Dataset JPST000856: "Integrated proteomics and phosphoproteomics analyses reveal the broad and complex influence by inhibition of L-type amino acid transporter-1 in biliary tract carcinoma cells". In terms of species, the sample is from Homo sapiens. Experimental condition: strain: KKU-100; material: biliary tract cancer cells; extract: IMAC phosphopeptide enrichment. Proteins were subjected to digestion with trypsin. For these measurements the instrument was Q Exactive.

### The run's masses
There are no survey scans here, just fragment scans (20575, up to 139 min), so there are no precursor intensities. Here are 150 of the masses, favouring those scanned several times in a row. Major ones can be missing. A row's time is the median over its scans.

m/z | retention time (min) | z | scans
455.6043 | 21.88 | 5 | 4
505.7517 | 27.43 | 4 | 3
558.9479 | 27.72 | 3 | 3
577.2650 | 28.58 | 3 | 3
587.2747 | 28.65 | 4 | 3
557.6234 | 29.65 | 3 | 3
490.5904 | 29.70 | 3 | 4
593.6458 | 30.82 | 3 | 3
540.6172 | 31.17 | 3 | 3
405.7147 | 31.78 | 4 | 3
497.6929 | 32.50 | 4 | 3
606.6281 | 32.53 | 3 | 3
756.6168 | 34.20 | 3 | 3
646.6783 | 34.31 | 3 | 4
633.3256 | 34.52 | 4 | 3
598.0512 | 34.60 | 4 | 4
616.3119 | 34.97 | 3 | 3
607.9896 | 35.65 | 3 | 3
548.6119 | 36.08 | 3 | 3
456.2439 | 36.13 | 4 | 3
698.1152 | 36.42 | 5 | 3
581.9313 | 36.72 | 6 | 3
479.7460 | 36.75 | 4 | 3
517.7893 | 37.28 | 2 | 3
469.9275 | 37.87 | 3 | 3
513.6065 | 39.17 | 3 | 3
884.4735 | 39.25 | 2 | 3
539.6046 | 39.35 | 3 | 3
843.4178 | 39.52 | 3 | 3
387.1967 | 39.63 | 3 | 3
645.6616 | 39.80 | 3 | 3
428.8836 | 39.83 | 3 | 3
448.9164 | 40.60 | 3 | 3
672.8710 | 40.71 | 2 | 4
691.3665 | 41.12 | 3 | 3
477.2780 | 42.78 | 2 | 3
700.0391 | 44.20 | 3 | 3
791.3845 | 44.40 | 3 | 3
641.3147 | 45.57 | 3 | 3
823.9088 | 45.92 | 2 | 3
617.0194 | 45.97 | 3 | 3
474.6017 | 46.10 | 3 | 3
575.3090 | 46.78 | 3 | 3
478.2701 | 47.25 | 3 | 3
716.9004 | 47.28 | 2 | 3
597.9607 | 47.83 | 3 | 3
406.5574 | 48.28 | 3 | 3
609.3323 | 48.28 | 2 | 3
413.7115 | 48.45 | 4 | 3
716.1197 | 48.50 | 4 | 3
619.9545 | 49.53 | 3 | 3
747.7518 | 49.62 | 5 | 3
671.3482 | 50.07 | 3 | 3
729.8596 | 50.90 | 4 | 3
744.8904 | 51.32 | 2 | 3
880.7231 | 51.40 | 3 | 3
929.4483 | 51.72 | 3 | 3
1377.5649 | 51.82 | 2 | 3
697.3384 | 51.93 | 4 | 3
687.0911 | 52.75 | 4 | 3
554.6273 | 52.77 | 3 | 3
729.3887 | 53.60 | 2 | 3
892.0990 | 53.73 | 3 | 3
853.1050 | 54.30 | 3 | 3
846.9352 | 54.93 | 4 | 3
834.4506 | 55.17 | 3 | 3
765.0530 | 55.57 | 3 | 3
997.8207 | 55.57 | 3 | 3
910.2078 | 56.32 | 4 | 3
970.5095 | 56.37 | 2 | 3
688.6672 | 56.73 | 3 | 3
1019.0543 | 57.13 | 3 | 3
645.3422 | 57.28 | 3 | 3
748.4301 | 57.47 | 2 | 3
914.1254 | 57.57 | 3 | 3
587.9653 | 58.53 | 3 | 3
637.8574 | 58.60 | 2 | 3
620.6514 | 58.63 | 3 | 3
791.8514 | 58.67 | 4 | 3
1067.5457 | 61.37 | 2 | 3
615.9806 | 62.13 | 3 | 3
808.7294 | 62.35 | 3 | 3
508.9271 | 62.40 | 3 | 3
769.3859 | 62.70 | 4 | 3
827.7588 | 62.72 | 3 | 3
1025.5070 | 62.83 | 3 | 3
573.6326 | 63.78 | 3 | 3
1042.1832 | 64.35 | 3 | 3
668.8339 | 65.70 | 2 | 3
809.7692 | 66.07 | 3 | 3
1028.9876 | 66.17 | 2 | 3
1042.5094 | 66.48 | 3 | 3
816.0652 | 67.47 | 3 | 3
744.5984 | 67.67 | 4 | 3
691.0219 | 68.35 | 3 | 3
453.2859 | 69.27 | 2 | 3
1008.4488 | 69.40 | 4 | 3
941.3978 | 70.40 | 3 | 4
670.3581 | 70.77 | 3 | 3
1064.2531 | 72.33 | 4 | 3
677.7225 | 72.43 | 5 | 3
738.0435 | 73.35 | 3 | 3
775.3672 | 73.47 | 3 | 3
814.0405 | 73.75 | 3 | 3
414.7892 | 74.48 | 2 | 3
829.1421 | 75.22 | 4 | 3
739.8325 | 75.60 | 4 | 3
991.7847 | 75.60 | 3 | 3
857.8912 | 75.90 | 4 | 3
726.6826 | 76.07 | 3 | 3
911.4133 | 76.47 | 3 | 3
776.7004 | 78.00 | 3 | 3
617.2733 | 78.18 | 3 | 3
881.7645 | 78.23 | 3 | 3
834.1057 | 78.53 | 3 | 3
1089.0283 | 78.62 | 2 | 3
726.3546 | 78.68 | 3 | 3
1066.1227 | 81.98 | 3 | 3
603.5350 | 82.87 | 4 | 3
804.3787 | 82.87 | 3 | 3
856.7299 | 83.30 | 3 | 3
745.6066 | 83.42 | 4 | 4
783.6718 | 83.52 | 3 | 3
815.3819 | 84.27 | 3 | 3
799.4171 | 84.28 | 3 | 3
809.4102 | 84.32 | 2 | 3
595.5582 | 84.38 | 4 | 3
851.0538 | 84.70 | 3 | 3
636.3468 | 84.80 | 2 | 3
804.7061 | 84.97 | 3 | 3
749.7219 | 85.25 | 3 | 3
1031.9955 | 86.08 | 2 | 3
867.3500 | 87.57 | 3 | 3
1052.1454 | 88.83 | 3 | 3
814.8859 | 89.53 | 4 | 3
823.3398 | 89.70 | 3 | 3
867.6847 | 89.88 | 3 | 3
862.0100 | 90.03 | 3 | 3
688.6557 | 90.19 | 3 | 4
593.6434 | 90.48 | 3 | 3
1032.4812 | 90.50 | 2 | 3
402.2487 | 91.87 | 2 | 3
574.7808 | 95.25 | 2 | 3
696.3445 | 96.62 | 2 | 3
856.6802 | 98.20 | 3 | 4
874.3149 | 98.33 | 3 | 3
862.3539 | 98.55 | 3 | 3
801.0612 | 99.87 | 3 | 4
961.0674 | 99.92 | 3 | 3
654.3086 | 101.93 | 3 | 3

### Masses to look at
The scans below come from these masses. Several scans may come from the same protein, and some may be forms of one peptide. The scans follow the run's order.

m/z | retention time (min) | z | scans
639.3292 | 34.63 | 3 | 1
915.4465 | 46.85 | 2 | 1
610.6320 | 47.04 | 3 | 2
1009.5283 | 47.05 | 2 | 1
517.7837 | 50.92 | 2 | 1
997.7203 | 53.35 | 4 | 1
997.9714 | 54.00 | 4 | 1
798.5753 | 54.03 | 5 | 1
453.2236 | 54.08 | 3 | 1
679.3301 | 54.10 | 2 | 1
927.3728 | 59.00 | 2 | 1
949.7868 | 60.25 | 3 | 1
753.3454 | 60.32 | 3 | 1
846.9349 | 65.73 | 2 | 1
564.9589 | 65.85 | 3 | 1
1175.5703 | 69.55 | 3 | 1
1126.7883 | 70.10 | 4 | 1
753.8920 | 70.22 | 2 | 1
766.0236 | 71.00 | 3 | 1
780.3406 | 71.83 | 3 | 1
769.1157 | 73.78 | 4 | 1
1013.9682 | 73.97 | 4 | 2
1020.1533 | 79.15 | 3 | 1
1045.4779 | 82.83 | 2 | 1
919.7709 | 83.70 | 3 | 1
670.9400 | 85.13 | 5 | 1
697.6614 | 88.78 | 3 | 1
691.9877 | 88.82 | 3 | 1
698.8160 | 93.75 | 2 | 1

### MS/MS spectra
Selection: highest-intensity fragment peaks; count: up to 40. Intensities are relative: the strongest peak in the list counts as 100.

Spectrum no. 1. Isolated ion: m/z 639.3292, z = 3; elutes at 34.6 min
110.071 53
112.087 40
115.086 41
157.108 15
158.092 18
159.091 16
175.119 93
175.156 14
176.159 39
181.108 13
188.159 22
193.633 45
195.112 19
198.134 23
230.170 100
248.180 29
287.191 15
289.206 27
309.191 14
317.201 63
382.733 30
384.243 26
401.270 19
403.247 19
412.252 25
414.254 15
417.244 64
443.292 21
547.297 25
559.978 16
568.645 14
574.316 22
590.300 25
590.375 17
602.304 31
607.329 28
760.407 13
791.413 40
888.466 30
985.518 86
Possible sequences:
1. (tmt)-SPPPRS(ph)PPPSPPTHR, probability 0.99
From: Nuclear envelope pore membrane protein POM 121 (POM121, Q96HA1)
Peak annotations:
110.07  Imm-H
112.09  Imm-R-NH3
157.11  y1-H2O+
158.09  y1-NH3+
175.12  y1+
195.11  internal PP
230.17  tag ion
289.21  a1+
317.20  b1+
382.73  b5++
414.25  b2+
417.24  b6-H3PO4++
590.30  y5-NH3+
607.33  y5+
791.41  y7+
888.47  y8+
985.52  y9+

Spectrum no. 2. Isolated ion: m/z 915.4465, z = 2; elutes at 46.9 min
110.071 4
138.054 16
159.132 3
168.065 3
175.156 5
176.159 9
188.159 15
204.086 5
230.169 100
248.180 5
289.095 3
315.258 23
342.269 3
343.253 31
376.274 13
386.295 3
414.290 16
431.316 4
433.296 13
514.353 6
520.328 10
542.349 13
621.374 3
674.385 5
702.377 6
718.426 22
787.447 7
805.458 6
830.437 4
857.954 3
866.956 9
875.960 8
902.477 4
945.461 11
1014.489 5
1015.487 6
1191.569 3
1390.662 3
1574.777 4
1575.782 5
Possible sequences:
1. (tmt)-IAQC(cam)QDS(ph)PTSGK(tmt), probability 0.99
From: Mucolipin-1 (MCOLN1, Q9GZU1)
Peak annotations:
230.17  tag ion
289.10  internal QC(cam)
315.26  a1+
343.25  b1+
376.27  y1+
386.30  a2+
414.29  b2+
433.30  y2+
514.35  a3+
520.33  y3+
542.35  b3+
621.37  y4+
674.39  a4+
702.38  b4+
718.43  y5+
787.45  y6-H3PO4+
830.44  b5+
902.48  y7-H3PO4+
945.46  b6+
1014.49  b7-H3PO4+
1015.49  b7-H3PO4+ isotope

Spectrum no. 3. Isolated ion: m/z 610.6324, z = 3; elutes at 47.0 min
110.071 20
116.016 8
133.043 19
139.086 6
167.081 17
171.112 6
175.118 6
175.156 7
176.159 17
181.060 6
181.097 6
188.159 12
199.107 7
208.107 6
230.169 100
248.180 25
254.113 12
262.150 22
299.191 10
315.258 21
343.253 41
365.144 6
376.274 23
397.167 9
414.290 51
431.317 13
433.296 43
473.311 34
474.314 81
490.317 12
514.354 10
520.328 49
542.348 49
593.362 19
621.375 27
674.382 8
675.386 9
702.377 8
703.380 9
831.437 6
The same neutral mass as scan 2, in a different charge state and at about the same time. The peaks in common include scan 2's b1+, b2+, b3+, b4+, y1+, y2+, y3+ and y4+.
Possible sequences:
1. (tmt)-IAQC(cam)QDS(ph)PTSGK(tmt), probability 0.99
From: Mucolipin-1 (MCOLN1, Q9GZU1)
Peak annotations:
133.04  Imm-C(cam)
230.17  tag ion
315.26  a1+
343.25  b1+
376.27  y1+
414.29  b2+
433.30  y2+
514.35  a3+
520.33  y3+
542.35  b3+
621.38  y4+
674.38  a4+
702.38  b4+

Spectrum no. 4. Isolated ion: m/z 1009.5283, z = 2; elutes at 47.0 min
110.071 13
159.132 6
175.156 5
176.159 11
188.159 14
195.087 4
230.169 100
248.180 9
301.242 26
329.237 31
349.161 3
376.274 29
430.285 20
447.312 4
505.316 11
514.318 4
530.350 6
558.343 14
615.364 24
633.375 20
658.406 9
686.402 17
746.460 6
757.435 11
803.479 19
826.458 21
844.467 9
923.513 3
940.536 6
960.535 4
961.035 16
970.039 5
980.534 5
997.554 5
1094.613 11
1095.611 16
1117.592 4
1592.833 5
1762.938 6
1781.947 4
Possible sequences:
1. (tmt)-VTQGAAS(ph)PGHGIQEK(tmt), probability 0.99
From: Sp110 nuclear body protein (SP110, Q9HB58)
Peak annotations:
110.07  Imm-H
195.09  internal GH
230.17  tag ion
301.24  a1+
329.24  b1+
349.16  internal PGHG
376.27  y1+
430.29  b2+
505.32  y2+
530.35  a3+
558.34  b3+
615.36  b4+
633.38  y3+
658.41  a5+
686.40  b5+
746.46  y4+
757.44  b6+
803.48  y5+
826.46  b7-H3PO4+
923.51  b8-H3PO4+
940.54  y6+
960.54  parent-H3PO4++
980.53  b9-H3PO4+
997.55  y7+
1094.61  y8+
1117.59  b10-H3PO4+

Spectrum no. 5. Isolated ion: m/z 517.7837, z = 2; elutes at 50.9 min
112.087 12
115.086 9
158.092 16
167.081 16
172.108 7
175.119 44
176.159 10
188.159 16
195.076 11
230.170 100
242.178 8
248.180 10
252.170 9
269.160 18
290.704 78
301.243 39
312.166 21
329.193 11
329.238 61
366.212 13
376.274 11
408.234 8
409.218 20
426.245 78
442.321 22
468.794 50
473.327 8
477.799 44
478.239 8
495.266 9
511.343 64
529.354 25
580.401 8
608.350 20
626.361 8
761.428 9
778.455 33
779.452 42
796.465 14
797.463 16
Possible sequences:
1. (tmt)-VLS(ph)PPGR, probability 0.99
From: Thioredoxin reductase 3 (TXNRD3, Q86VQ6)
Peak annotations:
112.09  Imm-R-NH3
158.09  y1-NH3+
175.12  y1+
230.17  tag ion
301.24  a1+
312.17  y3-NH3+
329.19  y3+
329.24  b1+
408.23  y4-H2O+
409.22  y4-NH3+
426.25  y4+
442.32  b2+
468.79  parent-H3PO4++
495.27  y5-H3PO4+
511.34  b3-H3PO4+
608.35  y6-H3PO4+

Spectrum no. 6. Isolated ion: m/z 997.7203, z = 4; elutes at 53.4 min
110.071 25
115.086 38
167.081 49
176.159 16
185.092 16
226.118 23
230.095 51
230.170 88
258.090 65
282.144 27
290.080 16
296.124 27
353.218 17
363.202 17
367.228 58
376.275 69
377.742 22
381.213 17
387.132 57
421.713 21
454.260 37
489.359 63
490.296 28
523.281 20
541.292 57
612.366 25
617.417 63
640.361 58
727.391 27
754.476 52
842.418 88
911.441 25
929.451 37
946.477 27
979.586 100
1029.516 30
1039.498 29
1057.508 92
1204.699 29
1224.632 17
Possible sequences:
1. (tmt)-HSSVSDSQPC(cam)EPPSVGTEYSQGAS(ph)PQPQHQLK(tmt), probability 0.45
2. (tmt)-HSSVSDSQPC(cam)EPPS(ph)VGTEYSQGASPQPQHQLK(tmt), probability 0.15
3. (tmt)-HSSVSDSQPC(cam)EPPSVGTEYS(ph)QGASPQPQHQLK(tmt), probability 0.15
4. (tmt)-HSSVSDSQPC(cam)EPPSVGT(ph)EYSQGASPQPQHQLK(tmt), probability 0.10
The site of the modification is ambiguous.
From: Homeobox protein cut-like 1 (CUX1, P39880)
Peak annotations, taking the likeliest candidate:
110.07  Imm-H
167.08  internal PS-H2O
185.09  internal PS
226.12  internal QP
230.10  internal PC(cam)-CO
230.17  tag ion
258.09  internal PC(cam)
282.14  internal PPS
290.08  internal C(cam)E
367.23  b1+
376.28  y1+
377.74  y4++
381.21  internal PPSV
387.13  internal PC(cam)E
421.71  b6++
454.26  b2+
489.36  y2+
490.30  y6++
523.28  b3-H2O+
541.29  b3+
612.37  a4+
617.42  y3+
640.36  b4+
727.39  b5+
754.48  y4+
842.42  b6+
911.44  b7-H2O+
929.45  b7+
979.59  y6+
1029.52  a8+
1039.50  b8-H2O+
1057.51  b8+
1204.70  y8+

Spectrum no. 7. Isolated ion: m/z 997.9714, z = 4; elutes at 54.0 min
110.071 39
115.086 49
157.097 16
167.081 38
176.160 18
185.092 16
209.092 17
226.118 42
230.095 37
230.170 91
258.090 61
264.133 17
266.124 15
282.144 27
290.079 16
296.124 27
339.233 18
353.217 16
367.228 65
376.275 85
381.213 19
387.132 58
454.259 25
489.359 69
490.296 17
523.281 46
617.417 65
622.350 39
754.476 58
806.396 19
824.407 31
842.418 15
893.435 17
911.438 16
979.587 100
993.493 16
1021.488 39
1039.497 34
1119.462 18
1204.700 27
Possible sequences:
1. (tmt)-HSSVSDS(ph)QPC(cam)EPPSVGTEYSQGASPQPQHQLK(tmt) picked at isotope +1, probability 0.65
2. (tmt)-HSS(ph)VSDSQPC(cam)EPPSVGTEYSQGASPQPQHQLK(tmt) picked at isotope +1, probability 0.05
3. (tmt)-HSSVS(ph)DSQPC(cam)EPPSVGTEYSQGASPQPQHQLK(tmt) picked at isotope +1, probability 0.05
The site of the modification is ambiguous.
From: Homeobox protein cut-like 1 (CUX1, P39880), if the peptide is right
Peak annotations, taking the likeliest candidate:
110.07  Imm-H
157.10  internal VG
167.08  internal PS-H2O
185.09  internal PS
226.12  internal QP
230.10  internal PC(cam)-CO
230.17  tag ion
258.09  internal PC(cam)
264.13  internal PPS-H2O
266.12  internal QH
282.14  internal PPS
290.08  internal C(cam)E
339.23  a1+
367.23  b1+
376.28  y1+
381.21  internal PPSV
387.13  internal PC(cam)E
454.26  b2+
489.36  y2+
490.30  y6++
523.28  b3-H2O+
617.42  y3+
622.35  b4-H2O+
754.48  y4+
824.41  b6-H2O+
842.42  b6+
911.44  b7-H3PO4+
979.59  y6+
1039.50  b8-H3PO4+
1119.46  b8-H2O+
1204.70  y8+

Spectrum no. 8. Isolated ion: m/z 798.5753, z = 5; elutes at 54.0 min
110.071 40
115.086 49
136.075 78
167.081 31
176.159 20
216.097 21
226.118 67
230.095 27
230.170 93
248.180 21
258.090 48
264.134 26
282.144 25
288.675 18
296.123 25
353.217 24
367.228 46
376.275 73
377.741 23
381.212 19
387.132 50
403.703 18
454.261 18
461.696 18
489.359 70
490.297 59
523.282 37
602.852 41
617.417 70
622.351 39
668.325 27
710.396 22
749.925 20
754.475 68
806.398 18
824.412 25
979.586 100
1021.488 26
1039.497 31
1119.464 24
Possible sequences:
1. (tmt)-HSS(ph)VSDSQPC(cam)EPPSVGTEYSQGASPQPQHQLK(tmt) picked at isotope +1, probability 0.45
2. (tmt)-HSSVS(ph)DSQPC(cam)EPPSVGTEYSQGASPQPQHQLK(tmt) picked at isotope +1, probability 0.35
3. (tmt)-HSS(ph)VSDSQPC(cam)EPPSVGTEYSQ(deam)GASPQPQHQLK(tmt), probability 0.05
From: Homeobox protein cut-like 1 (CUX1, P39880)
Peak annotations, taking the likeliest candidate:
110.07  Imm-H
136.08  Imm-Y
216.10  internal SQ
226.12  internal QP
230.10  internal PC(cam)-CO
230.17  tag ion
258.09  internal PC(cam)
264.13  internal PPS-H2O
282.14  internal PPS
367.23  b1+
376.28  y1+
377.74  y4++
381.21  internal PPSV
387.13  internal PC(cam)E
454.26  b2+
461.70  b6++
489.36  y2+
490.30  y6++
523.28  b3-H3PO4+
602.85  y8++
617.42  y3+
622.35  b4-H3PO4+
710.40  y11++
754.48  y4+
824.41  b6-H3PO4+
979.59  y6+
1039.50  b8-H3PO4+
1119.46  b8-H2O+

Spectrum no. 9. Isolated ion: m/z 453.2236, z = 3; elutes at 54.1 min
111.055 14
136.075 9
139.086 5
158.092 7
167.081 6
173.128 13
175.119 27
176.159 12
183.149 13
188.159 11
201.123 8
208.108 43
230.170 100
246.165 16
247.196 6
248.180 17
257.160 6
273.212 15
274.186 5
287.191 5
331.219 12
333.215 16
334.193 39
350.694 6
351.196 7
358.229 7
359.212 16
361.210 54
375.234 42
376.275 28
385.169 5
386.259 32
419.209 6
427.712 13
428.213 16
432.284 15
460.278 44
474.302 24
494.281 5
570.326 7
Possible sequences:
1. (tmt)-MVC(cam)S(ph)PVTVR, probability 0.99
From: Nuclear envelope pore membrane protein POM 121 (POM121, Q96HA1) (or a close relative)
Peak annotations:
158.09  y1-NH3+
175.12  y1+
230.17  tag ion
257.16  y2-NH3+
274.19  y2+
333.22  a1+
361.21  b1+
375.23  y3+
432.28  a2+
460.28  b2+
474.30  y4+

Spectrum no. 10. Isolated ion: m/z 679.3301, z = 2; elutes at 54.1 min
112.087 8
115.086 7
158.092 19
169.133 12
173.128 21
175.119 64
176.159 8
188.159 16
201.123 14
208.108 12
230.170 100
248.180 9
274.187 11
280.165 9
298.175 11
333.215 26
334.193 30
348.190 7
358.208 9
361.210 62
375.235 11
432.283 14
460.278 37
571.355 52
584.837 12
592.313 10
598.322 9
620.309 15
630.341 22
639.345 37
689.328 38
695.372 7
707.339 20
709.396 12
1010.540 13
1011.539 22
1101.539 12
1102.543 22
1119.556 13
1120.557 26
The same neutral mass as scan 9, in a different charge state and at about the same time. Recurring here: scan 9's b1+, b2+, y1+, y2+ and y3+.
Possible sequences:
1. (tmt)-MVC(cam)S(ph)PVTVR, probability 0.99
From: Nuclear envelope pore membrane protein POM 121 (POM121, Q96HA1) (or a close relative)
Peak annotations:
112.09  Imm-R-NH3
158.09  y1-NH3+
173.13  internal VT-CO
175.12  y1+
201.12  internal VT
230.17  tag ion
274.19  y2+
280.17  internal PVT-H2O
298.18  internal PVT
333.22  a1+
358.21  y3-NH3+
361.21  b1+
375.24  y3+
432.28  a2+
460.28  b2+
571.36  y5+
592.31  a3+
620.31  b3+
630.34  parent-H3PO4++
689.33  b4-H3PO4+

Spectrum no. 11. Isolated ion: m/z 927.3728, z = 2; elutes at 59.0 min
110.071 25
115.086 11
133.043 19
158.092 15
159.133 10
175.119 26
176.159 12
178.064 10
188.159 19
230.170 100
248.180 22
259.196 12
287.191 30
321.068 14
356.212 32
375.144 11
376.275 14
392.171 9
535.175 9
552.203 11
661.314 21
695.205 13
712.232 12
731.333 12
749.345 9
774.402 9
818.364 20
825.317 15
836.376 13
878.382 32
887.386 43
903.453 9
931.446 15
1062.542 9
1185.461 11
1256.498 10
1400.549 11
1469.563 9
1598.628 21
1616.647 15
Possible sequences:
1. (tmt)-GS(ph)GSAC(cam)SLLC(cam)C(cam)C(cam)GR, probability 0.98
From: Mucolipin-1 (MCOLN1, Q9GZU1)
Peak annotations:
133.04  Imm-C(cam)
158.09  y1-NH3+
175.12  y1+
230.17  tag ion
259.20  a1+
287.19  b1+
321.07  internal C(cam)C(cam)
356.21  b2-H3PO4+
375.14  y3-NH3+
392.17  y3+
535.18  y4-NH3+
552.20  y4+
695.21  y5-NH3+
712.23  y5+
731.33  b6-H3PO4+
818.36  b7-H3PO4+
825.32  y6+
878.38  parent-H3PO4++
931.45  b8-H3PO4+
1185.46  y9+
1256.50  y10+
1400.55  y12+
1469.56  y13-H3PO4+

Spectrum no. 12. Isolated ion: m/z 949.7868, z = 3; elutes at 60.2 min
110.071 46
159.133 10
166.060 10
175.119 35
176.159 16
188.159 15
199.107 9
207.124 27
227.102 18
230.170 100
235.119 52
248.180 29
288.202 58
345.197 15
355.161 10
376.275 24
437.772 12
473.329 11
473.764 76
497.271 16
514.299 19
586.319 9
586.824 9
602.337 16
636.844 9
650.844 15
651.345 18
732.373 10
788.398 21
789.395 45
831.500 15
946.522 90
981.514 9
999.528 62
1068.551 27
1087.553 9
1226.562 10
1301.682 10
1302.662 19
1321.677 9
Possible sequences:
1. (tmt)-DK(tmt)EDPQEM(ox)PHS(ph)PLGSMPEIR, probability 0.99
From: Sp110 nuclear body protein (SP110, Q9HB58)
Peak annotations:
110.07  Imm-H
175.12  y1+
199.11  internal PE-CO
207.12  internal PH-CO
227.10  internal PE
230.17  tag ion
235.12  internal PH
288.20  y2+
345.20  b1+
355.16  internal PQE
473.76  b4++
497.27  y4-NH3+
514.30  y4+
586.32  b6++
586.82  b6++ isotope
602.34  internal K(tmt)ED
650.84  b7++
651.35  b7++ isotope
732.37  y6+
789.40  y7+
831.50  b3+
946.52  b4+
981.51  y9-H2O+
999.53  y9+
1068.55  y10-H3PO4+
1302.66  y12-H3PO4+

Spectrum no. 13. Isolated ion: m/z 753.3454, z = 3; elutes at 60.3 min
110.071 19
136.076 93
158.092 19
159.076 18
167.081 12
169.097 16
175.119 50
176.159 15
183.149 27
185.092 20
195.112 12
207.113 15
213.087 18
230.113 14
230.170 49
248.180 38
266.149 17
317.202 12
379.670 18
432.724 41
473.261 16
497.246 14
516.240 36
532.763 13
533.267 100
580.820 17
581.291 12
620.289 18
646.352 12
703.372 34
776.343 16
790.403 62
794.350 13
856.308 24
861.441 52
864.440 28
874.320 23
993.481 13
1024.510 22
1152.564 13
Possible sequences:
1. (tmt)-SSS(ph)M(ox)SSLTGAYASGIPSSSR, probability 0.45
2. (tmt)-SS(ph)SM(ox)SSLTGAYASGIPSSSR, probability 0.35
3. (tmt)-SSSM(ox)S(ph)SLTGAYASGIPSSSR, probability 0.10
4. (tmt)-SSSM(ox)SS(ph)LTGAYASGIPSSSR, probability 0.05
The site of the modification is ambiguous.
From: Nuclear envelope pore membrane protein POM 121 (POM121, Q96HA1)
Peak annotations, taking the likeliest candidate:
136.08  Imm-Y
158.09  y1-NH3+
159.08  internal TG
167.08  internal PS-H2O
175.12  y1+
185.09  internal PS
230.11  internal TGA
230.17  tag ion
317.20  b1+
516.24  y5-NH3+
533.27  y5+
620.29  b4-H3PO4+
646.35  y6+
703.37  y7+
790.40  y8+
794.35  b6-H3PO4+
861.44  y9+
874.32  b6-H2O+
1024.51  y10+
1152.56  y12+

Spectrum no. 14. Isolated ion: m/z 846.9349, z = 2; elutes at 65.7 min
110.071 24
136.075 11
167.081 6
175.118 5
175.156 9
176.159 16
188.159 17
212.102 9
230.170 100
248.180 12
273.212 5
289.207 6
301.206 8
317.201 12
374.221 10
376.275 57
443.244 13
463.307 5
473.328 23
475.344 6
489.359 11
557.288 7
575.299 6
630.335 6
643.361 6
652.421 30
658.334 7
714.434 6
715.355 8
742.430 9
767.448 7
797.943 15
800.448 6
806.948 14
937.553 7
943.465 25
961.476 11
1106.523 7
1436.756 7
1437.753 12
Possible sequences:
1. (tmt)-SGSNT(ph)GLDYIK(tmt), probability 0.50
2. (tmt)-SGS(ph)NTGLDYIK(tmt), probability 0.50
The site of the modification is ambiguous.
From: Histamine H1 receptor (HRH1, P35367)
Peak annotations, taking the likeliest candidate:
136.08  Imm-Y
230.17  tag ion
289.21  a1+
317.20  b1+
374.22  b2+
376.28  y1+
443.24  b3-H2O+
489.36  y2+
557.29  b4-H2O+
575.30  b4+
652.42  y3+
658.33  b5-H3PO4+
715.36  b6-H3PO4+
767.45  y4+
797.94  parent-H3PO4++
937.55  y6+
943.47  b8-H3PO4+
1106.52  b9-H3PO4+

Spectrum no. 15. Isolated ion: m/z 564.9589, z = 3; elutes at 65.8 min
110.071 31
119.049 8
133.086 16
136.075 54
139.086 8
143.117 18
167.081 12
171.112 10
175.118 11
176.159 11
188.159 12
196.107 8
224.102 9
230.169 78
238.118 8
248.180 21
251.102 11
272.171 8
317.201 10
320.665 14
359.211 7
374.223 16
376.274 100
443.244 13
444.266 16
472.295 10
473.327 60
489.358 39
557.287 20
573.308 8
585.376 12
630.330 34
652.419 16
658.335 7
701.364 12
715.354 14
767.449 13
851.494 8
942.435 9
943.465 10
Possible sequences:
1. (tmt)-SGS(ph)NTGLDYIK(tmt), probability 0.85
2. (tmt)-SGSNT(ph)GLDYIK(tmt), probability 0.10
The site of the modification is ambiguous.
From: Histamine H1 receptor (HRH1, P35367)
Peak annotations, taking the likeliest candidate:
136.08  Imm-Y
230.17  tag ion
317.20  b1+
374.22  b2+
376.27  y1+
443.24  b3-H3PO4+
489.36  y2+
557.29  b4-H3PO4+
652.42  y3+
658.34  b5-H3PO4+
715.35  b6-H3PO4+
767.45  y4+
943.47  b8-H3PO4+

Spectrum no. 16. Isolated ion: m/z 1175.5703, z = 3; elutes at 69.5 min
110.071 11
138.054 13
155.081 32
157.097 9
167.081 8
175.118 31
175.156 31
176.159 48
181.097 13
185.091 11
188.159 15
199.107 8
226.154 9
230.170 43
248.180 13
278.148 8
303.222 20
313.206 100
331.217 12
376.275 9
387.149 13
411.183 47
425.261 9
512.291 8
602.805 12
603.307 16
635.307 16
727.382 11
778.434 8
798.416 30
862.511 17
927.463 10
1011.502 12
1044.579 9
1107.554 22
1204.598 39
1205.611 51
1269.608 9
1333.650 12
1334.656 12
Possible sequences:
1. (tmt)-T(ph)PPRDLPTIPGVTSPSSDEPPM(ox)EASQSHLR, probability 0.85
From: Eukaryotic translation initiation factor 4E-binding protein 1 (EIF4EBP1, Q13541)
Peak annotations:
110.07  Imm-H
175.12  y1+
230.17  tag ion
387.15  internal PSSD
411.18  b1+
425.26  y3+
512.29  y4+
727.38  y6+
778.43  b5-H3PO4+
798.42  y7+
927.46  y8+
1107.55  y10-CH4SO+
1204.60  y11-CH4SO+
1205.61  y11-CH4SO+ isotope
1333.65  y12-CH4SO+
1334.66  y12-CH4SO+ isotope

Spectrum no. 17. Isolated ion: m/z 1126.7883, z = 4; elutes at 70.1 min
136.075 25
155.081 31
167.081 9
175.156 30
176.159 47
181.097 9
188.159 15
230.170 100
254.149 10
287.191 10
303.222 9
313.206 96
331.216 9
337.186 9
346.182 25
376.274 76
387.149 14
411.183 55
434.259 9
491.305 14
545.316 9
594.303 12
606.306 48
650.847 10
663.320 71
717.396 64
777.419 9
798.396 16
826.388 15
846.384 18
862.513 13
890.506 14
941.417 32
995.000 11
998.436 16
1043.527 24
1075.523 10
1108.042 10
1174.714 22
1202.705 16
Possible sequences:
1. (tmt)-T(ph)PPRDLPTIPGVTSPSSDEPPM(ox)EASQSHLRNS(ph)PEDK(tmt), probability 0.65
2. (tmt)-T(ph)PPRDLPTIPGVTSPSSDEPPM(ox)EASQS(ph)HLRNSPEDK(tmt), probability 0.05
3. (tmt)-T(ph)PPRDLPTIPGVTSPSSDEPPM(ox)EAS(ph)QSHLRNSPEDK(tmt), probability 0.05
The site of the modification is ambiguous.
From: Eukaryotic translation initiation factor 4E-binding protein 1 (EIF4EBP1, Q13541), if the peptide is right
Peak annotations, taking the likeliest candidate:
230.17  tag ion
254.15  internal PGV
376.27  y1+
387.15  internal PSSD
411.18  b1+
491.31  y2+
545.32  b8-H3PO4++
594.30  b8++
650.85  b9++
717.40  y4+
777.42  b12++
998.44  y6+
1075.52  y17-H3PO4++
1202.71  b9-H3PO4+

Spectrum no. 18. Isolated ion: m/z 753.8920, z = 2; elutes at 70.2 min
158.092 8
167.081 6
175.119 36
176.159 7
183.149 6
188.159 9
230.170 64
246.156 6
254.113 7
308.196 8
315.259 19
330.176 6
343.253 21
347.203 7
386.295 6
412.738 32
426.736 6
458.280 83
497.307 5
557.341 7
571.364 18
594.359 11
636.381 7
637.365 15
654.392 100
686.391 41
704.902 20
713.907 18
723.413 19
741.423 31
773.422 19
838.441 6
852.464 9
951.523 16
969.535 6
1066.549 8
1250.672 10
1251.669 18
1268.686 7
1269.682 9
Possible sequences:
1. (tmt)-LDIDS(ph)PPITAR, probability 0.99
From: Pyruvate kinase PKM (PKM, P14618)
Peak annotations:
158.09  y1-NH3+
175.12  y1+
230.17  tag ion
246.16  y2+
308.20  internal PPI
315.26  a1+
330.18  y3-NH3+
343.25  b1+
347.20  y3+
458.28  b2+
557.34  y5+
571.36  b3+
636.38  y6-H2O+
637.37  y6-NH3+
654.39  y6+
686.39  b4+
704.90  parent-H3PO4++
723.41  y7-H3PO4+
838.44  y8-H3PO4+
852.46  b6-H3PO4+
951.52  y9-H3PO4+
1066.55  y10-H3PO4+

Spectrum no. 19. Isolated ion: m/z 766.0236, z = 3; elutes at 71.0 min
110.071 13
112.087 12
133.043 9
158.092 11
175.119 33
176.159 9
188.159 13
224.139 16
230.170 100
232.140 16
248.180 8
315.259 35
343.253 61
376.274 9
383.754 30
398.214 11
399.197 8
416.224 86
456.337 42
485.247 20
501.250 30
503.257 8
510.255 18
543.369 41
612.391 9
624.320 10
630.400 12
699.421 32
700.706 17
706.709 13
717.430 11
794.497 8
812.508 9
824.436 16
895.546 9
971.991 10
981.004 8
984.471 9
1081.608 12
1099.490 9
Possible sequences:
1. (tmt)-LLSSSLT(ph)ADC(cam)SLRS(ph)PSGR, probability 0.75
2. (tmt)-LLSSSLT(ph)ADC(cam)S(ph)LRSPSGR, probability 0.15
The site of the modification is ambiguous.
From: N-alpha-acetyltransferase 30 (NAA30, Q147X3)
Peak annotations, taking the likeliest candidate:
112.09  Imm-R-NH3
133.04  Imm-C(cam)
158.09  y1-NH3+
175.12  y1+
230.17  tag ion
232.14  y2+
315.26  a1+
343.25  b1+
398.21  y4-H2O+
399.20  y4-NH3+
416.22  y4+
456.34  b2+
485.25  y5-H3PO4+
501.25  y9-H3PO4++
543.37  b3+
612.39  b4-H2O+
630.40  b4+
699.42  b5-H2O+
717.43  b5+
812.51  b6-H2O+

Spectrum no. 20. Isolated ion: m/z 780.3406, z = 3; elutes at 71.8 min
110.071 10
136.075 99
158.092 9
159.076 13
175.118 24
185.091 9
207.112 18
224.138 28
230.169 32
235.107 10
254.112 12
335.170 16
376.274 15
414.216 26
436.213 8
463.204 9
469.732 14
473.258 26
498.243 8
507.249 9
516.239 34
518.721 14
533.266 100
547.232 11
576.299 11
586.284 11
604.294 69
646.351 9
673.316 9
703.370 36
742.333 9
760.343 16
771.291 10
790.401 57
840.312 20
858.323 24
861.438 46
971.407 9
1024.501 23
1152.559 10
Possible sequences:
1. (tmt)-SSS(ph)M(ox)S(ph)SLTGAYASGIPSSSR picked at isotope +1, probability 0.15
2. (tmt)-SSS(ph)M(ox)SS(ph)LTGAYASGIPSSSR picked at isotope +1, probability 0.15
3. (tmt)-SS(ph)SM(ox)S(ph)SLTGAYASGIPSSSR picked at isotope +1, probability 0.15
4. (tmt)-SS(ph)SM(ox)SS(ph)LTGAYASGIPSSSR picked at isotope +1, probability 0.10
The site of the modification is ambiguous.
From: Nuclear envelope pore membrane protein POM 121 (POM121, Q96HA1), if the peptide is right
Peak annotations, taking the likeliest candidate:
136.08  Imm-Y
158.09  y1-NH3+
159.08  internal TG
175.12  y1+
185.09  internal PS
207.11  internal AY-CO
230.17  tag ion
235.11  internal AY
436.21  y4+
473.26  b3-H3PO4+
516.24  y5-NH3+
533.27  y5+
646.35  y6+
703.37  y7+
790.40  y8+
861.44  y9+
1024.50  y10+
1152.56  y12+

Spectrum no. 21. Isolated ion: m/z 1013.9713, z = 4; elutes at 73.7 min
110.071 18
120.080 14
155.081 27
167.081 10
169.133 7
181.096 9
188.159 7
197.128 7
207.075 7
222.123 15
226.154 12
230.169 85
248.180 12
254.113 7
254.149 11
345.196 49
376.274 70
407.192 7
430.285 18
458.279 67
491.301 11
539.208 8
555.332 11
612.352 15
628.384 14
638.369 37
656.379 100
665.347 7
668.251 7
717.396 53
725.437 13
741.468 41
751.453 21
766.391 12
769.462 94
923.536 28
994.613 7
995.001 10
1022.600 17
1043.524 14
Possible sequences:
1. (tmt)-DLPTIPGVTS(ph)PSSDEPPM(ox)EASQSHLRNS(ph)PEDK(tmt), probability 0.30
2. (tmt)-DLPTIPGVTSPSSDEPPM(ox)EASQS(ph)HLRNS(ph)PEDK(tmt), probability 0.05
3. (tmt)-DLPTIPGVTS(ph)PSSDEPPM(ox)EASQS(ph)HLRNSPEDK(tmt), probability 0.05
4. (tmt)-DLPTIPGVTSPS(ph)SDEPPM(ox)EASQSHLRNS(ph)PEDK(tmt), probability 0.05
The site of the modification is ambiguous.
From: Eukaryotic translation initiation factor 4E-binding protein 1 (EIF4EBP1, Q13541), if the peptide is right
Peak annotations, taking the likeliest candidate:
110.07  Imm-H
155.08  internal PG
230.17  tag ion
254.15  internal PGV
345.20  b1+
376.27  y1+
430.29  a2+
458.28  b2+
491.30  y2+
555.33  b3+
628.38  a4+
638.37  b4-H2O+
656.38  b4+
717.40  y4+
741.47  a5+
751.45  b5-H2O+
769.46  b5+
923.54  b7+
994.61  a8+
1022.60  b8+

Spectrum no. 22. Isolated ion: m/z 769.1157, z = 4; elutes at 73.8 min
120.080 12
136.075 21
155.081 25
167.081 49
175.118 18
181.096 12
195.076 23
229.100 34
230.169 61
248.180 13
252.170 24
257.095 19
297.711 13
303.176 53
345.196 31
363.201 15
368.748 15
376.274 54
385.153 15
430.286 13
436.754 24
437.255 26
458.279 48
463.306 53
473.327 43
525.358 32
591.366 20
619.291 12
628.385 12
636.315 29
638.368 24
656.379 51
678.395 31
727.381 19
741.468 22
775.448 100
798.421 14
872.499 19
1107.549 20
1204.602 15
Possible sequences:
1. (tmt)-DLPTIPGVTS(ph)PSSDEPPM(ox)EASQSHLR, probability 0.35
2. (tmt)-DLPTIPGVT(ph)SPSSDEPPM(ox)EASQSHLR, probability 0.10
3. (tmt)-DLPTIPGVTSPSS(ph)DEPPM(ox)EASQSHLR, probability 0.05
4. (tmt)-DLPTIPGVTSPS(ph)SDEPPM(ox)EASQSHLR, probability 0.05
The site of the modification is ambiguous.
From: Eukaryotic translation initiation factor 4E-binding protein 1 (EIF4EBP1, Q13541), if the peptide is right
Peak annotations, taking the likeliest candidate:
175.12  y1+
230.17  tag ion
345.20  b1+
430.29  a2+
458.28  b2+
628.39  a4+
638.37  b4-H2O+
656.38  b4+
727.38  y6+
798.42  y7+
1107.55  y10-CH4SO+
1204.60  y11-CH4SO+

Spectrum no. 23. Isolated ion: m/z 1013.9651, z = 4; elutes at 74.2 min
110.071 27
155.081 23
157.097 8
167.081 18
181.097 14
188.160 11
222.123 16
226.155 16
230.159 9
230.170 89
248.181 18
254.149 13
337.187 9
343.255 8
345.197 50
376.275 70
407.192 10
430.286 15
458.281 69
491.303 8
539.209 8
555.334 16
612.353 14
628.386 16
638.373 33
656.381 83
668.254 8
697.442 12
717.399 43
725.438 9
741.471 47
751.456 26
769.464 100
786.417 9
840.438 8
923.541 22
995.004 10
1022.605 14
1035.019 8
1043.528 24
Possible sequences:
1. (tmt)-DLPTIPGVTS(ph)PSSDEPPM(ox)EASQSHLRNS(ph)PEDK(tmt), probability 0.45
2. (tmt)-DLPTIPGVTSPSS(ph)DEPPM(ox)EASQSHLRNS(ph)PEDK(tmt), probability 0.10
3. (tmt)-DLPTIPGVTSPS(ph)SDEPPM(ox)EASQSHLRNS(ph)PEDK(tmt), probability 0.10
4. (tmt)-DLPTIPGVT(ph)SPSSDEPPM(ox)EASQSHLRNS(ph)PEDK(tmt), probability 0.05
The site of the modification is ambiguous.
From: Eukaryotic translation initiation factor 4E-binding protein 1 (EIF4EBP1, Q13541), if the peptide is right
Peak annotations, taking the likeliest candidate:
110.07  Imm-H
155.08  internal PG
157.10  internal GV
230.17  tag ion
254.15  internal PGV
345.20  b1+
376.28  y1+
430.29  a2+
458.28  b2+
491.30  y2+
555.33  b3+
628.39  a4+
638.37  b4-H2O+
656.38  b4+
717.40  y4+
741.47  a5+
751.46  b5-H2O+
769.46  b5+
786.42  y5-H3PO4+
840.44  y13-H3PO4++
923.54  b7+
1022.61  b8+

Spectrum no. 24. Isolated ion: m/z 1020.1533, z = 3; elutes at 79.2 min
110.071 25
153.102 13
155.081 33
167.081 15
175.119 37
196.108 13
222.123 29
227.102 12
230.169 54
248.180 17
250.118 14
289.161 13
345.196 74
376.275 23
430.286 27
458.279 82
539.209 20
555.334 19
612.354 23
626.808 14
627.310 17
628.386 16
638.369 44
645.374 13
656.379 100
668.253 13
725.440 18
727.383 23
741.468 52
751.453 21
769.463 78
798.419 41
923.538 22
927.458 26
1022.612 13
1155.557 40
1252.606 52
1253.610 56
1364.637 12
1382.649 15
Possible sequences:
1. (tmt)-DLPTIPGVTS(ph)PSSDEPPMEASQSHLR picked at isotope +1, probability 0.60
2. (tmt)-DLPTIPGVTSPS(ph)SDEPPMEASQSHLR picked at isotope +1, probability 0.15
3. (tmt)-DLPTIPGVT(ph)SPSSDEPPMEASQSHLR picked at isotope +1, probability 0.15
4. (tmt)-DLPTIPGVTSPSS(ph)DEPPMEASQSHLR picked at isotope +1, probability 0.10
The site of the modification is ambiguous.
From: Eukaryotic translation initiation factor 4E-binding protein 1 (EIF4EBP1, Q13541)
Peak annotations, taking the likeliest candidate:
110.07  Imm-H
155.08  internal PG
175.12  y1+
227.10  internal EP
230.17  tag ion
345.20  b1+
430.29  a2+
458.28  b2+
555.33  b3+
626.81  y11++
627.31  y11++ isotope
628.39  a4+
638.37  b4-H2O+
656.38  b4+
727.38  y6+
741.47  a5+
751.45  b5-H2O+
769.46  b5+
798.42  y7+
923.54  b7+
927.46  y8+
1022.61  b8+
1155.56  y10+
1252.61  y11+
1253.61  y11+ isotope

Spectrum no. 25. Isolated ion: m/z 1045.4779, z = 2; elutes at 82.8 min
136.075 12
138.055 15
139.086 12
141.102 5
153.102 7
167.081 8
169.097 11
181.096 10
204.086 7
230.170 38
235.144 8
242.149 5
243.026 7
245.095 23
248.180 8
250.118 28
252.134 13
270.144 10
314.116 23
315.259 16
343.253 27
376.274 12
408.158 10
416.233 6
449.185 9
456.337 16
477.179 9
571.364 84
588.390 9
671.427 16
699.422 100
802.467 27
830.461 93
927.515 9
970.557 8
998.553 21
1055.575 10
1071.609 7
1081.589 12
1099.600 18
Possible sequences:
1. (tmt)-ILDQMPATPSS(ph)PM(ox)YVD, probability 0.90
2. (tmt)-ILDQMPATPS(ph)SPM(ox)YVD, probability 0.05
The site of the modification is ambiguous.
From: Dual specificity mitogen-activated protein kinase kinase 4 (MAP2K4, P45985)
Peak annotations, taking the likeliest candidate:
136.08  Imm-Y
141.10  internal PA-CO
169.10  internal PA
230.17  tag ion
245.10  internal PM(ox)
252.13  internal PAT-H2O
270.14  internal PAT
315.26  a1+
343.25  b1+
408.16  internal PM(ox)Y
456.34  b2+
571.36  b3+
671.43  a4+
699.42  b4+
802.47  a5+
830.46  b5+
927.52  b6+
970.56  a7+
998.55  b7+
1071.61  a8+
1081.59  b8-H2O+
1099.60  b8+

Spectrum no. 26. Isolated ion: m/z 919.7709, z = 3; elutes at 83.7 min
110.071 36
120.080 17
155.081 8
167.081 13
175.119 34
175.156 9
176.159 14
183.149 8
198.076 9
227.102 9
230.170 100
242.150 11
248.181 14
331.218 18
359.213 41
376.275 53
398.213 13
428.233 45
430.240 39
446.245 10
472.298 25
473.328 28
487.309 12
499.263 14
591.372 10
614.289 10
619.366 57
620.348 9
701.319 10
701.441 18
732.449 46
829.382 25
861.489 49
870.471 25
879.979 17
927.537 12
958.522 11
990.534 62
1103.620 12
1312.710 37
Possible sequences:
1. (tmt)-ELFIEEIQAGSQGQAGASDS(ph)PSAR, probability 0.99
From: Homeobox protein cut-like 1 (CUX1, P39880)
Peak annotations:
120.08  Imm-F
175.12  y1+
230.17  tag ion
242.15  internal IQ
331.22  a1+
359.21  b1+
430.24  y4+
472.30  b2+
499.26  y5-H3PO4+
591.37  a3+
614.29  y6-H3PO4+
619.37  b3+
701.32  y7-H3PO4+
732.45  b4+
829.38  y9-H3PO4+
861.49  b5+
990.53  b6+
1103.62  b7+

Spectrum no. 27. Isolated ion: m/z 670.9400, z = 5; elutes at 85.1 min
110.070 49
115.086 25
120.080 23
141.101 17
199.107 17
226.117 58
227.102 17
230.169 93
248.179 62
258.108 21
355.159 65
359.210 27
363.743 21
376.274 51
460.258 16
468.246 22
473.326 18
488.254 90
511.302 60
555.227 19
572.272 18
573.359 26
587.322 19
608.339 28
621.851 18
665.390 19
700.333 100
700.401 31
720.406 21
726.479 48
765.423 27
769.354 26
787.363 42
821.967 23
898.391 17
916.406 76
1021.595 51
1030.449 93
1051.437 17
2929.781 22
Possible sequences:
1. (tmt)-EEPDSENIPQELLSNLGHPES(ph)PPRK(tmt), probability 0.99
From: S-phase kinase-associated protein 2 (SKP2, Q13309)
Peak annotations:
110.07  Imm-H
199.11  internal EP-CO
226.12  internal PQ
227.10  internal EP
230.17  tag ion
258.11  internal QE
355.16  internal PQE
359.21  b1+
363.74  y4++
376.27  y1+
460.26  a2+
468.25  internal IPQE
488.25  b2+
511.30  y7-H3PO4++
608.34  y9-H3PO4++
700.33  b4+
726.48  y4+
765.42  y12-H3PO4++
769.35  b5-H2O+
787.36  b5+
821.97  y13-H3PO4++
898.39  b6-H2O+
916.41  b6+
1021.60  y7-H3PO4+
1030.45  b7+

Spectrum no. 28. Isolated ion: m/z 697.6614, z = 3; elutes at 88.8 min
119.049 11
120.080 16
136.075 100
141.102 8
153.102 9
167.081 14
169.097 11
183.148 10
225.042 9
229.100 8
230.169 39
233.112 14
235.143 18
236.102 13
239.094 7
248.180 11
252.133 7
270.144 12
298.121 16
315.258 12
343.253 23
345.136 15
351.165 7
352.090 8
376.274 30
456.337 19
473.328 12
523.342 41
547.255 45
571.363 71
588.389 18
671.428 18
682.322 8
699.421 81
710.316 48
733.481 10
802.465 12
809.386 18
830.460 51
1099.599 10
Possible sequences:
1. (tmt)-ILDQMPATPSS(ph)PM(ox)YVD picked at isotope +1, probability 0.40
2. (tmt)-ILDQMPATPSSPM(ox)Y(ph)VD picked at isotope +1, probability 0.10
3. (tmt)-ILDQMPATPS(ph)SPM(ox)YVD picked at isotope +1, probability 0.10
The site of the modification is ambiguous.
From: Dual specificity mitogen-activated protein kinase kinase 4 (MAP2K4, P45985), if the peptide is right
Peak annotations, taking the likeliest candidate:
136.08  Imm-Y
141.10  internal PA-CO
169.10  internal PA
229.10  internal MP
230.17  tag ion
233.11  y2+
252.13  internal PAT-H2O
270.14  internal PAT
315.26  a1+
343.25  b1+
352.09  internal PSS(ph)
456.34  b2+
571.36  b3+
671.43  a4+
699.42  b4+
802.47  a5+
830.46  b5+
1099.60  b8+

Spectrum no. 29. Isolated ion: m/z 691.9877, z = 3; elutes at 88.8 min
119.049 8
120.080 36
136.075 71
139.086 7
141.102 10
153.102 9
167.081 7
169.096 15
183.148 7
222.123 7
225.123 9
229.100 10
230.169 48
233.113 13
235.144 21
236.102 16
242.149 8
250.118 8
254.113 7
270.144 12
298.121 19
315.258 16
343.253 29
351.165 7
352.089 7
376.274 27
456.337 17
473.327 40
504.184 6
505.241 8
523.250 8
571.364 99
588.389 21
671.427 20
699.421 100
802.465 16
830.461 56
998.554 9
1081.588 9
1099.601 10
Against scan 25, the neutral mass is about 16.00 Da lighter. The peaks in common include scan 25's b1+, b2+, b3+, b4+, b5+, b7+ and b8+.
Possible sequences:
1. (tmt)-ILDQMPATPSS(ph)PMYVD, probability 0.60
2. (tmt)-ILDQMPATPSSPMY(ph)VD, probability 0.15
3. (tmt)-ILDQMPATPS(ph)SPMYVD, probability 0.15
4. (tmt)-ILDQMPAT(ph)PSSPMYVD, probability 0.05
The site of the modification is ambiguous.
From: Dual specificity mitogen-activated protein kinase kinase 4 (MAP2K4, P45985)
Peak annotations, taking the likeliest candidate:
136.08  Imm-Y
141.10  internal PA-CO
169.10  internal PA
229.10  internal MP
230.17  tag ion
233.11  y2+
270.14  internal PAT
315.26  a1+
343.25  b1+
352.09  internal PSS(ph)
456.34  b2+
571.36  b3+
671.43  a4+
699.42  b4+
802.47  a5+
830.46  b5+
998.55  b7+
1081.59  b8-H2O+
1099.60  b8+

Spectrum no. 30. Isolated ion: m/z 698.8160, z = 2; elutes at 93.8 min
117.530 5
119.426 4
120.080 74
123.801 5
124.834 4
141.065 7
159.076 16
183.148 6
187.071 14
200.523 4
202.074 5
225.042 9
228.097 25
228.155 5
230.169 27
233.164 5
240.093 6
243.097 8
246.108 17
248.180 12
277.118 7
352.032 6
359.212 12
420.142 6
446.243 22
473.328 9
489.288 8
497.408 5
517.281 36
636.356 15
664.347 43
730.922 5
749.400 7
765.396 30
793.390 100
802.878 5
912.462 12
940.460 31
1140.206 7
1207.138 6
Possible sequences:
1. (tmt)-ESAFEFLS(ph)SA, probability 0.50
2. (tmt)-ESAFEFLSS(ph)A, probability 0.50
The site of the modification is ambiguous.
From: Malate dehydrogenase, cytoplasmic (MDH1, P40925)
Peak annotations, taking the likeliest candidate:
120.08  Imm-F
159.08  y2-H2O+
230.17  tag ion
246.11  y3-H3PO4+
277.12  internal FE
359.21  b1+
446.24  b2+
489.29  a3+
517.28  b3+
636.36  a4+
664.35  b4+
765.40  a5+
793.39  b5+
912.46  a6+
940.46  b6+

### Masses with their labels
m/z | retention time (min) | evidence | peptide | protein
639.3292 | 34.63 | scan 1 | (tmt)-SPPPRS(ph)PPPSPPTHR | POM121
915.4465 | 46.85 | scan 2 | (tmt)-IAQC(cam)QDS(ph)PTSGK(tmt) | MCOLN1
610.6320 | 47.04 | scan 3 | (tmt)-IAQC(cam)QDS(ph)PTSGK(tmt) | MCOLN1
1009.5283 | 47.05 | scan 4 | (tmt)-VTQGAAS(ph)PGHGIQEK(tmt) | SP110
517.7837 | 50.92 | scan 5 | (tmt)-VLS(ph)PPGR | TXNRD3
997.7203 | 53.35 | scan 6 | (tmt)-HSSVSDSQPC(cam)EPPSVGTEYSQGAS(ph)PQPQHQLK(tmt) (site uncertain) | CUX1
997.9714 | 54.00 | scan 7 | (tmt)-HSSVSDS(ph)QPC(cam)EPPSVGTEYSQGASPQPQHQLK(tmt) picked at isotope +1 (uncertain) | CUX1, if the peptide is right
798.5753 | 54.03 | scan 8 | (tmt)-HSS(ph)VSDSQPC(cam)EPPSVGTEYSQGASPQPQHQLK(tmt) picked at isotope +1 (modification uncertain) | CUX1
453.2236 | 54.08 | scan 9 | (tmt)-MVC(cam)S(ph)PVTVR | POM121 (or a close relative)
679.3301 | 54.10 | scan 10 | (tmt)-MVC(cam)S(ph)PVTVR | POM121 (or a close relative)
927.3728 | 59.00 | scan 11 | (tmt)-GS(ph)GSAC(cam)SLLC(cam)C(cam)C(cam)GR | MCOLN1
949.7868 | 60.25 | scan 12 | (tmt)-DK(tmt)EDPQEM(ox)PHS(ph)PLGSMPEIR | SP110
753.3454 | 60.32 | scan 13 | (tmt)-SSS(ph)M(ox)SSLTGAYASGIPSSSR (site uncertain) | POM121
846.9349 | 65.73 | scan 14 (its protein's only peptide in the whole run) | (tmt)-SGSNT(ph)GLDYIK(tmt) (site uncertain) | HRH1 (rests on one peptide)
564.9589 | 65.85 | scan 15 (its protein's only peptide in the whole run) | (tmt)-SGS(ph)NTGLDYIK(tmt) (site uncertain) | HRH1 (rests on one peptide)
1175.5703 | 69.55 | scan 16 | (tmt)-T(ph)PPRDLPTIPGVTSPSSDEPPM(ox)EASQSHLR | EIF4EBP1
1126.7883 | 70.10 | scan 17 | (tmt)-T(ph)PPRDLPTIPGVTSPSSDEPPM(ox)EASQSHLRNS(ph)PEDK(tmt) (uncertain) | EIF4EBP1, if the peptide is right
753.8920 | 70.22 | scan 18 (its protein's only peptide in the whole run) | (tmt)-LDIDS(ph)PPITAR | PKM (rests on one peptide)
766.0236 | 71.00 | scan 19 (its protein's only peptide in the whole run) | (tmt)-LLSSSLT(ph)ADC(cam)SLRS(ph)PSGR (site uncertain) | NAA30 (rests on one peptide)
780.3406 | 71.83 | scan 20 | (tmt)-SSS(ph)M(ox)S(ph)SLTGAYASGIPSSSR picked at isotope +1 (only a guess) | POM121, if the peptide is right
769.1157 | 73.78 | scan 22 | (tmt)-DLPTIPGVTS(ph)PSSDEPPM(ox)EASQSHLR (only a guess) | EIF4EBP1, if the peptide is right
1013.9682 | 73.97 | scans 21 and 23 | (tmt)-DLPTIPGVTS(ph)PSSDEPPM(ox)EASQSHLRNS(ph)PEDK(tmt) (only a guess) | EIF4EBP1, if the peptide is right
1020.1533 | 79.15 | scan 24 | (tmt)-DLPTIPGVTS(ph)PSSDEPPMEASQSHLR picked at isotope +1 (site uncertain) | EIF4EBP1
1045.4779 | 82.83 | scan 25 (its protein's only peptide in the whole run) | (tmt)-ILDQMPATPSS(ph)PM(ox)YVD (site uncertain) | MAP2K4 (rests on one peptide)
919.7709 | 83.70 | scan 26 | (tmt)-ELFIEEIQAGSQGQAGASDS(ph)PSAR | CUX1
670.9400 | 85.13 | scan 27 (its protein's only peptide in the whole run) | (tmt)-EEPDSENIPQELLSNLGHPES(ph)PPRK(tmt) | SKP2 (rests on one peptide)
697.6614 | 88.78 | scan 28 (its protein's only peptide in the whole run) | (tmt)-ILDQMPATPSS(ph)PM(ox)YVD picked at isotope +1 (only a guess) | MAP2K4, if the peptide is right (rests on one peptide)
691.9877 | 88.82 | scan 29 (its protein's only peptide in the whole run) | (tmt)-ILDQMPATPSS(ph)PMYVD (site uncertain) | MAP2K4 (rests on one peptide)
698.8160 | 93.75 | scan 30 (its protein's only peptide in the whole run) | (tmt)-ESAFEFLS(ph)SA (site uncertain) | MDH1 (rests on one peptide)

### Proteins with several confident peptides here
- Scans 1, 9, 10 and 13: 3 peptides of Nuclear envelope pore membrane protein POM 121 (POM121, Q96HA1). These scans cover residues 179-193, 266-274 and 391-410 of its 1249 residues. 1 of the peptides could also come from a close relative. Scan 20 may belong here too.
- Scans 2, 3 and 11: 2 peptides of Mucolipin-1 (MCOLN1, Q9GZU1). These scans cover residues 541-552 and 556-569 of its 580 residues.
- Scans 4 and 12: 2 peptides of Sp110 nuclear body protein (SP110, Q9HB58). These scans cover residues 234-253 and 374-388 of its 689 residues.
- Scans 6, 8 and 26: 2 peptides of Homeobox protein cut-like 1 (CUX1, P39880). These scans cover residues 1214-1245 and 1302-1325 of its 1505 residues. Scan 7 may belong here too.
- Scans 16 and 24: 2 peptides of Eukaryotic translation initiation factor 4E-binding protein 1 (EIF4EBP1, Q13541). These scans cover residues 70-99 of its 118 residues. Scans 17, 21, 22 and 23 may belong here too.